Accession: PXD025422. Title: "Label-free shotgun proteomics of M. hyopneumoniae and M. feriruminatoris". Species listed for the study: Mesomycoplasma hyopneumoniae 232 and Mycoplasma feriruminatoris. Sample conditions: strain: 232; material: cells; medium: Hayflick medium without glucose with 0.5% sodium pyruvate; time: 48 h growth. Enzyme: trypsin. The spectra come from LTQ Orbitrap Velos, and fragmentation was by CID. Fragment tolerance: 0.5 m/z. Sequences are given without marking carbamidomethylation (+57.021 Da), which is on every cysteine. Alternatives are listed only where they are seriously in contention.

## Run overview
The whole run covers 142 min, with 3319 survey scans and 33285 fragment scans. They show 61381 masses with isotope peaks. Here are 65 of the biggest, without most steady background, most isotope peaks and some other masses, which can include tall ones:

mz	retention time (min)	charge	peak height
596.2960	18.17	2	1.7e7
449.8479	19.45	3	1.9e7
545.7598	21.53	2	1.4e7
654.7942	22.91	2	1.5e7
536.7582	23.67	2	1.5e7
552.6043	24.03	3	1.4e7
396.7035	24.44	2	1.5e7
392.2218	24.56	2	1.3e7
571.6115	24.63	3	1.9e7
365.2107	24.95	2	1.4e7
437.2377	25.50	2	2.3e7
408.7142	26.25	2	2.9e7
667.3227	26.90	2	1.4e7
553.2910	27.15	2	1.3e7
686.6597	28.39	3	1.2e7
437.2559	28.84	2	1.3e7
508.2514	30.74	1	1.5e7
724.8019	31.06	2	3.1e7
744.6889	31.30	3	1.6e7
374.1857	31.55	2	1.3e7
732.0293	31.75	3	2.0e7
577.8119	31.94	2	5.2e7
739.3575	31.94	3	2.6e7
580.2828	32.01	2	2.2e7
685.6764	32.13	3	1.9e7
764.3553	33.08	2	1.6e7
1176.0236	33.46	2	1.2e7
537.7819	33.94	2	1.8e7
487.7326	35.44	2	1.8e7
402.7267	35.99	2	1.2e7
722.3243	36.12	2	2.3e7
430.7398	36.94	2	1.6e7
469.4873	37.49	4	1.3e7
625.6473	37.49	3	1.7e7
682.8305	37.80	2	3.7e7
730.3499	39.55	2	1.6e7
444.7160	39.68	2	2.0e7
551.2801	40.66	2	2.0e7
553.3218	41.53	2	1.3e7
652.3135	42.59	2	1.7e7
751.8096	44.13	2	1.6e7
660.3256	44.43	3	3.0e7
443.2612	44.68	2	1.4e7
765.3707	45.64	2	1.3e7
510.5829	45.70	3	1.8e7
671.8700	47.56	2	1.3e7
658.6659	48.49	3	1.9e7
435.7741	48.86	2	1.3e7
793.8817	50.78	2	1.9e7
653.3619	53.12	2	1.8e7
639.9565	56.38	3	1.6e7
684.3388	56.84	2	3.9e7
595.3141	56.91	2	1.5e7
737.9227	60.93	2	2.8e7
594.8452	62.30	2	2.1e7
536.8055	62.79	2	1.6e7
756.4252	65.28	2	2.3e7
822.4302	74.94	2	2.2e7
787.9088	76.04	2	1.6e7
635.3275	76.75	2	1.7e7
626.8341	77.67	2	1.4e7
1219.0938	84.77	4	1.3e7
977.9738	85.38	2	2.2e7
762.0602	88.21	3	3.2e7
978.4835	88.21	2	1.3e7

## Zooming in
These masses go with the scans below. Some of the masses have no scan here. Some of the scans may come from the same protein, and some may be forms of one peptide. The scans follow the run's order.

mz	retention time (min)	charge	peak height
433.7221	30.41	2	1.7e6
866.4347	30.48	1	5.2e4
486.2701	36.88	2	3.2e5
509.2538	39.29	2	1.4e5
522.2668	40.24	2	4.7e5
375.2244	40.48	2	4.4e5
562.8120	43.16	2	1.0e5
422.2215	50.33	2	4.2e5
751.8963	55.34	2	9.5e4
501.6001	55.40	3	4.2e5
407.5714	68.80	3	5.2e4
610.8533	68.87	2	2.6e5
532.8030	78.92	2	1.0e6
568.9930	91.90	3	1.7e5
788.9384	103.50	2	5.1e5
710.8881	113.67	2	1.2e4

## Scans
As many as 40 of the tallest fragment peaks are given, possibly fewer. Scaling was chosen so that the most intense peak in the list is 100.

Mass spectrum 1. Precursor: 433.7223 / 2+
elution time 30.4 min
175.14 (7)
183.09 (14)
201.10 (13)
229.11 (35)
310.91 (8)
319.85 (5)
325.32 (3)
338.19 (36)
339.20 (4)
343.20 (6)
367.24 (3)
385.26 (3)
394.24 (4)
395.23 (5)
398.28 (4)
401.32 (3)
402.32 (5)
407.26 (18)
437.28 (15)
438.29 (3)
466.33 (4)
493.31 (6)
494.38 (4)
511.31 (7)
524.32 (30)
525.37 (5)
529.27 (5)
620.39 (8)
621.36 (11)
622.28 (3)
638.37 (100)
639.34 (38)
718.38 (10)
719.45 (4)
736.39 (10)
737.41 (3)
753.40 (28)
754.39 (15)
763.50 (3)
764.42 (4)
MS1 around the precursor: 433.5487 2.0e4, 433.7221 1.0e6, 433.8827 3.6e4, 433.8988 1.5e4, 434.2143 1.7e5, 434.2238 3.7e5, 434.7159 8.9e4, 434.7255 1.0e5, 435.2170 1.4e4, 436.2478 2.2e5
Ranking:
1. LDNSVYR 0.99
Protein: Small ribosomal subunit protein uS4 (rpsD, Q5ZZW4, Mesomycoplasma hyopneumoniae)
Marked peaks: y1 = 175.14; a2 = 201.10; b2 = 229.11; y5^2+ = 319.85; b3-18 = 325.32; y2 = 338.19; b3 = 343.20; y3 = 437.28; y3 M+1 = 438.29; b5-18 = 511.31; y4 = 524.32; y4 M+1 = 525.37; b5 = 529.27; y5-18 = 620.39; y5-17 = 621.36; y5-17 M+1 = 622.28; y5 = 638.37; y5 M+1 = 639.34; y6-17 = 736.39; y6-17 M+1 = 737.41; y6 = 753.40; y6 M+1 = 754.39

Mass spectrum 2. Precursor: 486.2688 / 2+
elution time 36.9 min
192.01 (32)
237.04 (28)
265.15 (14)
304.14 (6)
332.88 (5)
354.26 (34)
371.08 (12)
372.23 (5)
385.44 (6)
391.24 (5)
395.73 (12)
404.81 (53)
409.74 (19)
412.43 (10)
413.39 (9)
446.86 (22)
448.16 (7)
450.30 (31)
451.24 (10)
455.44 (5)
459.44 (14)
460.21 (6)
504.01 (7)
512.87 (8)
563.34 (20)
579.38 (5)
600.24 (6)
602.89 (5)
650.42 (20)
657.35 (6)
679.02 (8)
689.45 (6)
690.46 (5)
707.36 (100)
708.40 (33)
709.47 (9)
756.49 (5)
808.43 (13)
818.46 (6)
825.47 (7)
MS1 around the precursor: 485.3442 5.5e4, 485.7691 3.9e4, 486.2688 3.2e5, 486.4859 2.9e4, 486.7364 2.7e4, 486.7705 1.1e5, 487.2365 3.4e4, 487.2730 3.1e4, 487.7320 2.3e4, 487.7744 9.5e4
Ranking:
1. YTGSIFRK 0.95
Protein: Small ribosomal subunit protein uS4 (rpsD, Q5ZZW4, Mesomycoplasma hyopneumoniae)
Marked peaks: a2 = 237.04; b2 = 265.15; b3-18 = 304.14; y6^2+ = 354.26; b4-18 = 391.24; y7-18^2+ = 395.73; y7^2+ = 404.81; y3 = 450.30; y3 M+1 = 451.24; y4 = 563.34; y5 = 650.42; y6-18 = 689.45; y6 = 707.36; y6 M+1 = 708.40; y7 or b7-17 = 808.43; b7 = 825.47

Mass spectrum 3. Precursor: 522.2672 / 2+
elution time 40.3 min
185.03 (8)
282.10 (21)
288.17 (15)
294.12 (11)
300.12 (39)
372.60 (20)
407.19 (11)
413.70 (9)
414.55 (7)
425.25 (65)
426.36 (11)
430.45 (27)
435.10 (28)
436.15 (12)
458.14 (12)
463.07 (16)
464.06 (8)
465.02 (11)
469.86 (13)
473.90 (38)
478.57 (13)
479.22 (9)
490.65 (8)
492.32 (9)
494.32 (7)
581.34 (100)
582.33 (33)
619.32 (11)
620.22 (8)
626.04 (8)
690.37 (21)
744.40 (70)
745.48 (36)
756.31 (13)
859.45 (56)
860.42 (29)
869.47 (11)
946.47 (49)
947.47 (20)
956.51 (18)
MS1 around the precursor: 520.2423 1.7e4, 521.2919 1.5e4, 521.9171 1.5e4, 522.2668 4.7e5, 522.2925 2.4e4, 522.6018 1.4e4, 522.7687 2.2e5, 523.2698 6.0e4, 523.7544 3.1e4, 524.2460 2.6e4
Ranking:
1. PSDYGVHLR 0.99
Protein: Small ribosomal subunit protein uS4 (rpsD, Q5ZZW4, Mesomycoplasma hyopneumoniae)
Marked peaks: b2 = 185.03; b3-18 = 282.10; y2 = 288.17; b3 = 300.12; y3-18 = 407.19; y3 = 425.25; y3 M+1 = 426.36; y7^2+ = 430.45; b4 = 463.07; y8^2+ = 473.90; y5 = 581.34; y5 M+1 = 582.33; b6 = 619.32; y6 = 744.40; y6 M+1 = 745.48; b7 = 756.31; y7 = 859.45; y7 M+1 = 860.42; b8 = 869.47; y8 = 946.47; y8 M+1 = 947.47

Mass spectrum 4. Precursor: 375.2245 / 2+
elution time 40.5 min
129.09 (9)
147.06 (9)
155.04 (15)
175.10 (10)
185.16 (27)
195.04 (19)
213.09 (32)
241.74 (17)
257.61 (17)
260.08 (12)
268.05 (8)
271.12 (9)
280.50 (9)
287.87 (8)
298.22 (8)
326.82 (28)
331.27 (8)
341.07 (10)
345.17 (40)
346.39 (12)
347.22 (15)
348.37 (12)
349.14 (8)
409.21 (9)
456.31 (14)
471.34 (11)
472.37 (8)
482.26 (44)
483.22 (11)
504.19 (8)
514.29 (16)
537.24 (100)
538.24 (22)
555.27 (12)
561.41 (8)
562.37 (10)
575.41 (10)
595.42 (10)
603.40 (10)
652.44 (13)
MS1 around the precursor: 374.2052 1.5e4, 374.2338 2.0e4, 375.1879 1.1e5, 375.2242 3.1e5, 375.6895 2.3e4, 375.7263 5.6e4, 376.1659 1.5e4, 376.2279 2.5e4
Ranking:
1. PGLHGLR 0.99
Protein: Small ribosomal subunit protein uS4 (rpsD, Q5ZZW4, Mesomycoplasma hyopneumoniae)
Marked peaks: b2 = 155.04; y1 = 175.10; y4^2+ = 241.74; b3 = 268.05; y2-17 = 271.12; y5^2+ = 298.22; y6^2+ = 326.82; y3 = 345.17; y4 = 482.26; y4 M+1 = 483.22; b6 = 575.41; y5 = 595.42; y6 = 652.44

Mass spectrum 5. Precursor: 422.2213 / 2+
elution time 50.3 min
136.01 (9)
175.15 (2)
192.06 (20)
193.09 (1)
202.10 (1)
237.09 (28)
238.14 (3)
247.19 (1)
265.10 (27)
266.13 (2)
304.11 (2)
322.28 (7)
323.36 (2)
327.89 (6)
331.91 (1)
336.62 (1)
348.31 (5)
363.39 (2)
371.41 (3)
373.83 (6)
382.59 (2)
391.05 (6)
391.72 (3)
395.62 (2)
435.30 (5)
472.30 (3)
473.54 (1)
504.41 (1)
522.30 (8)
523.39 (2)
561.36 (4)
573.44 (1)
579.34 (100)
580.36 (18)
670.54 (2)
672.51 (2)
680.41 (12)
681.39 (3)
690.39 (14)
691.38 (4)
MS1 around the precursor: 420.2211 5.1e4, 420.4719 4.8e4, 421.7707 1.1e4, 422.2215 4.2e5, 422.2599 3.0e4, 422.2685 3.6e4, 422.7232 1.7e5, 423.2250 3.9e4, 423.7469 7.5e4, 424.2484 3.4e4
Against scan 2, this peptide measures about 128.10 Da lighter. The peaks in common include scan 2's b2. Moved by the same mass: scan 2's y4 to 435.30 (y3 here), y6 to 579.34 (y5 here).
Ranking:
1. YTGSIFR 0.99
Protein: Small ribosomal subunit protein uS4 (rpsD, Q5ZZW4, Mesomycoplasma hyopneumoniae)
Marked peaks: y1 = 175.15; a2 = 237.09; b2 = 265.10; b3-18 = 304.11; y3 = 435.30; y5-18 = 561.36; y5 = 579.34; y5 M+1 = 580.36; y6 = 680.41; y6 M+1 = 681.39

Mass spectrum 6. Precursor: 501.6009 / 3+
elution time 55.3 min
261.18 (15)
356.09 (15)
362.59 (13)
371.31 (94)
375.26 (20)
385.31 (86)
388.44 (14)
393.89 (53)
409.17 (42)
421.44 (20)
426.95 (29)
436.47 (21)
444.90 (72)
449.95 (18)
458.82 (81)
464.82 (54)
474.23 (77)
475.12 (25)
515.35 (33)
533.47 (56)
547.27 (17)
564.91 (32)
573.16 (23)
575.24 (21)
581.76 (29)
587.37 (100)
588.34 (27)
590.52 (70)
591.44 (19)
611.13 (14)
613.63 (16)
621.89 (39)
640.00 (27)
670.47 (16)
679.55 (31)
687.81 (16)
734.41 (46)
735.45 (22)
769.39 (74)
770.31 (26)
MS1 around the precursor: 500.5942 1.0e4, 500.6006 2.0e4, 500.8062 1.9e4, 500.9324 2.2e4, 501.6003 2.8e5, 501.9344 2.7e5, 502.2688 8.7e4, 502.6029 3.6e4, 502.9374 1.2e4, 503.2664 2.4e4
Ranking:
1. [Gln->pyro-Glu]-QLVNHGHFLVNNK 0.99
Protein: Small ribosomal subunit protein uS4 (rpsD, Q5ZZW4, Mesomycoplasma hyopneumoniae)
Marked peaks: y2 = 261.18; y9^3+ = 356.09; y3 = 375.26; b7^2+ = 385.31; y10^3+ = 393.89; y7^2+ = 436.47; b8-18^2+ = 449.95; b8^2+ = 458.82; y8^2+ or y12^3+ = 464.82; y4 = 474.23; y4 M+1 = 475.12; b9^2+ = 515.35; y9^2+ = 533.47; a5 = 547.27; b10^2+ = 564.91; b5 = 575.24; y5 = 587.37; y5 M+1 = 588.34; y10^2+ = 590.52; b11^2+ = 621.89; y11^2+ = 640.00; y6 = 734.41; y6 M+1 = 735.45; b7 = 769.39; b7 M+1 = 770.31

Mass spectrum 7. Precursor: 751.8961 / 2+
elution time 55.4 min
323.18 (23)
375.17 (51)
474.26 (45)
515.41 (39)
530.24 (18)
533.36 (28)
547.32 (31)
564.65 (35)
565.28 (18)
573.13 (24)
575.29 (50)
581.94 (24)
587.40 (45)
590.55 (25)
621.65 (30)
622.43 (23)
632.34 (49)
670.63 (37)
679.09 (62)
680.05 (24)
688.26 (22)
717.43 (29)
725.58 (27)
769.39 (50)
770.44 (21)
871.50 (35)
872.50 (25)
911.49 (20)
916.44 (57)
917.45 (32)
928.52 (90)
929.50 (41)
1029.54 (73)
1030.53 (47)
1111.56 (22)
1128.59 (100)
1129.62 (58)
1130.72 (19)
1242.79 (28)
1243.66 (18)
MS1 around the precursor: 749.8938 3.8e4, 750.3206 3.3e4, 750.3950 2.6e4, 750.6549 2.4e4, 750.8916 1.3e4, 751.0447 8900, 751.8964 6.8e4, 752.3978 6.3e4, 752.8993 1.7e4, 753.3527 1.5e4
Same neutral mass as scan 6, at another charge and at about the same time. Shared peaks include scan 6's b5, b7, b9^2+, y3, y4, y5, y9^2+ and y10^2+.
Ranking:
1. [Gln->pyro-Glu]-QLVNHGHFLVNNK 0.99
Protein: Small ribosomal subunit protein uS4 (rpsD, Q5ZZW4, Mesomycoplasma hyopneumoniae)
Marked peaks: y3 = 375.17; y4 = 474.26; b9^2+ = 515.41; y9^2+ = 533.36; a5 = 547.32; b5 = 575.29; y5 = 587.40; y10^2+ = 590.55; b6 = 632.34; b12^2+ = 679.09; y6-17 = 717.43; b7 = 769.39; b7 M+1 = 770.44; y7 = 871.50; y7 M+1 = 872.50; y8-17 = 911.49; b8 = 916.44; b8 M+1 = 917.45; y8 = 928.52; y8 M+1 = 929.50; b9 = 1029.54; b9 M+1 = 1030.53; b10-17 = 1111.56; b10 = 1128.59; b10 M+1 = 1129.62; b11 = 1242.79; b11 M+1 = 1243.66

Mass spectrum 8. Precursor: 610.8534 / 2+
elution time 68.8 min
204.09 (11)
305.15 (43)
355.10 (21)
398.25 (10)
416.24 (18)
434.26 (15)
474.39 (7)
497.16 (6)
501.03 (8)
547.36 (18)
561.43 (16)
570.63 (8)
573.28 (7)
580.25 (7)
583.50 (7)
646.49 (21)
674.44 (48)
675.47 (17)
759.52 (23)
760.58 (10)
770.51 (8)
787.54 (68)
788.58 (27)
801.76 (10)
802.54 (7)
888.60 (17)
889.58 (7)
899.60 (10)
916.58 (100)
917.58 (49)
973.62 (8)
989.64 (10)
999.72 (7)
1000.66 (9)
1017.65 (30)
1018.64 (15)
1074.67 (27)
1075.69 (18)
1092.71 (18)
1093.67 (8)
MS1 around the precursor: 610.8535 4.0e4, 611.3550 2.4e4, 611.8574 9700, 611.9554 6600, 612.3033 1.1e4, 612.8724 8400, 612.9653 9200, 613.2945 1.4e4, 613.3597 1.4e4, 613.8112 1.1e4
Ranking:
1. RLGFSILETGK 0.99
Protein: Small ribosomal subunit protein uS4 (rpsD, Q5ZZW4, Mesomycoplasma hyopneumoniae)
Marked peaks: y2 = 204.09; y3 = 305.15; y4-18 = 416.24; y4 = 434.26; b4 = 474.39; y5 = 547.36; b5 = 561.43; a6 = 646.49; b6 = 674.44; b6 M+1 = 675.47; a7 = 759.52; b7-17 = 770.51; b7 = 787.54; b7 M+1 = 788.58; a8 = 888.60; b8-17 = 899.60; b8 = 916.58; b8 M+1 = 917.58; a9 = 989.64; b9-18 = 999.72; b9-17 = 1000.66; b9 = 1017.65; b9 M+1 = 1018.64; b10 = 1074.67; b10 M+1 = 1075.69

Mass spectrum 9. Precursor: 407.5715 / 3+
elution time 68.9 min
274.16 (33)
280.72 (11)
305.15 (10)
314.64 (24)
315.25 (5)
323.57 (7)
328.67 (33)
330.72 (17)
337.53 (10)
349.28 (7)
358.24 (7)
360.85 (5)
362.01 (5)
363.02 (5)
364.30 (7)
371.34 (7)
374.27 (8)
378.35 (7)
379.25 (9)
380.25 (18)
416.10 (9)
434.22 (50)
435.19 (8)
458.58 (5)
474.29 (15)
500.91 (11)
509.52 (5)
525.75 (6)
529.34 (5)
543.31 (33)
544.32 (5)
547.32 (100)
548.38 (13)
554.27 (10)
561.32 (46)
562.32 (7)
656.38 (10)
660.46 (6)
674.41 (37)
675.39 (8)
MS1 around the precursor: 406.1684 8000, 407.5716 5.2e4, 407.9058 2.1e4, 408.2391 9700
Same neutral mass as scan 8, in a different charge state and at about the same time. Recurring here: scan 8's b4, b5, b6, y3, y4 and y5.
Ranking:
1. RLGFSILETGK 0.99
Protein: Small ribosomal subunit protein uS4 (rpsD, Q5ZZW4, Mesomycoplasma hyopneumoniae)
Marked peaks: y5^2+ = 274.16; y3 = 305.15; b6-18^2+ = 328.67; y6^2+ = 330.72; y7^2+ = 374.27; y4 = 434.22; y4 M+1 = 435.19; b4 = 474.29; b9^2+ = 509.52; b5-18 = 543.31; y5 = 547.32; y5 M+1 = 548.38; b5 = 561.32; b5 M+1 = 562.32; b6-18 = 656.38; y6 = 660.46; b6 = 674.41; b6 M+1 = 675.39

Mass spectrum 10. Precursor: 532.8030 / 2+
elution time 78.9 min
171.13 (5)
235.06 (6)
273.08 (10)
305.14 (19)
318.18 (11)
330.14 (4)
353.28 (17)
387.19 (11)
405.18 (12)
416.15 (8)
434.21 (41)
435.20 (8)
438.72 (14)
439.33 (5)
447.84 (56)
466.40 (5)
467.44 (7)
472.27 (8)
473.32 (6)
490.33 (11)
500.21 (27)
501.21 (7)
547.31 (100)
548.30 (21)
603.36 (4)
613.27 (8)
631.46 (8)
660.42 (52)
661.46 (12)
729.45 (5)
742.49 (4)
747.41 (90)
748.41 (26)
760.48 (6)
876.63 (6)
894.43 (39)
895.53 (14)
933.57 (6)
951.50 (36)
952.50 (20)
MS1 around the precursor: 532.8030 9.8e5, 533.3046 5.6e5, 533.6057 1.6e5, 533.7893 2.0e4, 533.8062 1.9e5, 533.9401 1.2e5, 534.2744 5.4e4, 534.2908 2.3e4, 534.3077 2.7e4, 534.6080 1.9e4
Against scan 8, the neutral mass is about 156.10 Da lighter. Recurring here: scan 8's y3, y4 and y5. Moved by the same mass: scan 8's b4 to 318.18 (b3 here), b5 to 405.18 (b4 here), b7 to 631.46 (b6 here), b8 to 760.48 (b7 here).
Ranking:
1. LGFSILETGK 0.99
Protein: Small ribosomal subunit protein uS4 (rpsD, Q5ZZW4, Mesomycoplasma hyopneumoniae)
Marked peaks: b2 = 171.13; y3 = 305.14; b3 = 318.18; b4-18 = 387.19; b4 = 405.18; y4-18 = 416.15; y4 = 434.21; y4 M+1 = 435.20; y8-18^2+ = 438.72; y8^2+ = 447.84; y9-18^2+ = 467.44; a5 = 490.33; b5-18 = 500.21; b5-18 M+1 = 501.21; y5 = 547.31; y5 M+1 = 548.30; a6 = 603.36; b6-18 = 613.27; b6 = 631.46; y6 = 660.42; y6 M+1 = 661.46; y7-18 = 729.45; b7-18 = 742.49; y7 = 747.41; y7 M+1 = 748.41; b7 = 760.48; y8 = 894.43; y8 M+1 = 895.53; y9-18 = 933.57; y9 = 951.50; y9 M+1 = 952.50

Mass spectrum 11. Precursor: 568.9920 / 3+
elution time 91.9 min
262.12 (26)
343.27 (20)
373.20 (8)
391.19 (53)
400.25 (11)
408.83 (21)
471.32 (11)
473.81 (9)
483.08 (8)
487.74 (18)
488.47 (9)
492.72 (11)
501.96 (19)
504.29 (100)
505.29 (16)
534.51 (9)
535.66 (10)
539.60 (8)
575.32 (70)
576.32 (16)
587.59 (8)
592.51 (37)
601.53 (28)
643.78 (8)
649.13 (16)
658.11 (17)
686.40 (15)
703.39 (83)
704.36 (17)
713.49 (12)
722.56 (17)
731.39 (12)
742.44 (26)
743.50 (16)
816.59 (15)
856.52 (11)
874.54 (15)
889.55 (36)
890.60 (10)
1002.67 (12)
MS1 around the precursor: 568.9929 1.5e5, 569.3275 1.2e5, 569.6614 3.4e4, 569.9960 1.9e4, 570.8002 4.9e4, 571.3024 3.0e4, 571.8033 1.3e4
Ranking:
1. KTGIAGTLFLQALESR 0.99
Protein: Small ribosomal subunit protein uS4 (rpsD, Q5ZZW4, Mesomycoplasma hyopneumoniae)
Marked peaks: y2 = 262.12; y3-18 = 373.20; y3 = 391.19; b4 = 400.25; y7^2+ = 408.83; b5 = 471.32; b10^2+ = 501.96; y4 = 504.29; y4 M+1 = 505.29; y5 = 575.32; y5 M+1 = 576.32; b12-18^2+ = 592.51; b12^2+ = 601.53; b13-18^2+ = 649.13; b13^2+ = 658.11; y6-17 = 686.40; y6 = 703.39; y6 M+1 = 704.36; b14-18^2+ = 713.49; b14^2+ = 722.56; b8 = 742.44; b8 M+1 = 743.50; y7 = 816.59; b9 = 889.55; b9 M+1 = 890.60; b10 = 1002.67

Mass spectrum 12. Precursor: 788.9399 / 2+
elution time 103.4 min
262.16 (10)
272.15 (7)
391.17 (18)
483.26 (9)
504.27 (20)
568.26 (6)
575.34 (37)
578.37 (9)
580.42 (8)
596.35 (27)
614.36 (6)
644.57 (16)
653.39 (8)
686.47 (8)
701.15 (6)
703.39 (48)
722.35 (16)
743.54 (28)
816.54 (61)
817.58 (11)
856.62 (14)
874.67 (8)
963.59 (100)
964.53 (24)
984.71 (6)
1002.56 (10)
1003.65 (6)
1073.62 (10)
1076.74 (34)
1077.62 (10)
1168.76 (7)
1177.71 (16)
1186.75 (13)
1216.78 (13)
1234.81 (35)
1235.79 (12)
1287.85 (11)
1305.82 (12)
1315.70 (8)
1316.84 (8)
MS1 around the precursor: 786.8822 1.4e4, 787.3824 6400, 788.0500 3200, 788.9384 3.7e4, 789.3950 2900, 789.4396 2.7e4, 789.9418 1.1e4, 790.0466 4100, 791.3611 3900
Compared with scan 11, this peptide measures about 128.09 Da lighter. Shared peaks include scan 11's y2, y3, y4, y5, y6 and y7. Moved by the same mass: that scan's b4 to 272.15 (b3 here), b8 to 614.36 (b7 here), b10 to 874.67 (b9 here).
Ranking:
1. TGIAGTLFLQALESR 0.99
Protein: Small ribosomal subunit protein uS4 (rpsD, Q5ZZW4, Mesomycoplasma hyopneumoniae)
Marked peaks: y2 = 262.16; b3 = 272.15; y3 = 391.17; b6-18 = 483.26; y4 = 504.27; y5 = 575.34; y10-18^2+ = 580.42; b7-18 = 596.35; b7 = 614.36; y12-18^2+ = 644.57; y12^2+ = 653.39; y6-17 = 686.47; y13-18^2+ = 701.15; y6 = 703.39; b8-18 = 743.54; y7 = 816.54; y7 M+1 = 817.58; b9-18 = 856.62; b9 = 874.67; y8 = 963.59; y8 M+1 = 964.53; b10-18 = 984.71; b10 = 1002.56; b10 M+1 = 1003.65; b11 = 1073.62; y9 = 1076.74; y9 M+1 = 1077.62; b12-18 = 1168.76; y10 = 1177.71; b12 = 1186.75; y11-18 = 1216.78; y11 = 1234.81; y11 M+1 = 1235.79; y12 = 1305.82; b13 = 1315.70; b13 M+1 = 1316.84

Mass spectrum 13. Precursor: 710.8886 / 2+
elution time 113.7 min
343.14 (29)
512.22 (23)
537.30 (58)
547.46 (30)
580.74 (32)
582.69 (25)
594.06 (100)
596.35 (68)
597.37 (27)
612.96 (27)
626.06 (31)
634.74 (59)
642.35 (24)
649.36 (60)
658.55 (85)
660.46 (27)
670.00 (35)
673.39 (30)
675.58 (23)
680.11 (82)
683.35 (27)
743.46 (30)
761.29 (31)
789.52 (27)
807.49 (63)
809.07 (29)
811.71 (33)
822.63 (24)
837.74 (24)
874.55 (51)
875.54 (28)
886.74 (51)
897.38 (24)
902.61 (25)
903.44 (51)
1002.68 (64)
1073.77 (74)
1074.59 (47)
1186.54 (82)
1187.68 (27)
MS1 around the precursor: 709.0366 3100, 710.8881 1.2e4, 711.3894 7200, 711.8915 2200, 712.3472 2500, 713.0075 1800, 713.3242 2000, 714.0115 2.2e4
Compared with scan 12, the neutral mass is about 156.10 Da lighter. Shared peaks include that scan's b9, b10, b11 and b12. Moved by the same mass: scan 12's y6 to 547.46 (y5 here), y7 to 660.46 (y6 here), y8 to 807.49 (y7 here).
Ranking:
1. TGIAGTLFLQALES 0.99
Protein: Small ribosomal subunit protein uS4 (rpsD, Q5ZZW4, Mesomycoplasma hyopneumoniae)
Marked peaks: b4 = 343.14; y5 = 547.46; b7-18 = 596.35; b7-18 M+1 = 597.37; y6-18 = 642.35; y6 = 660.46; b8-18 = 743.46; b8 = 761.29; y7-18 = 789.52; y7 = 807.49; b9 = 874.55; b9 M+1 = 875.54; y8-18 = 902.61; b10 = 1002.68; b11 = 1073.77; b11 M+1 = 1074.59; b12 = 1186.54; b12 M+1 = 1187.68

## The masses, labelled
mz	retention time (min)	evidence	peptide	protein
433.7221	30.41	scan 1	LDNSVYR	rpsD
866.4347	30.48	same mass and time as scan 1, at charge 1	LDNSVYR	rpsD
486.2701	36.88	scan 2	YTGSIFRK	rpsD
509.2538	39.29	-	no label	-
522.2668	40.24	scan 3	PSDYGVHLR	rpsD
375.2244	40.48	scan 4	PGLHGLR	rpsD
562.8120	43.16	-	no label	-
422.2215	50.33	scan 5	YTGSIFR	rpsD
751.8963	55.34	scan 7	[Gln->pyro-Glu]-QLVNHGHFLVNNK	rpsD
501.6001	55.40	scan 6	[Gln->pyro-Glu]-QLVNHGHFLVNNK	rpsD
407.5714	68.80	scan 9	RLGFSILETGK	rpsD
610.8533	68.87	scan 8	RLGFSILETGK	rpsD
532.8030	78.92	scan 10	LGFSILETGK	rpsD
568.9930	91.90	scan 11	KTGIAGTLFLQALESR	rpsD
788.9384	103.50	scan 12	TGIAGTLFLQALESR	rpsD
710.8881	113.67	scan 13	TGIAGTLFLQALES	rpsD

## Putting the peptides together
- Scans 1, 2, 3, 4, 5, 6, 7, 8, 9, 10, 11, 12 and 13: 11 peptides of Small ribosomal subunit protein uS4 (rpsD, Q5ZZW4, Mesomycoplasma hyopneumoniae). These scans cover residues 4-11, 14-24, 36-42, 46-54, 80-102 and 114-126 of its 205 residues.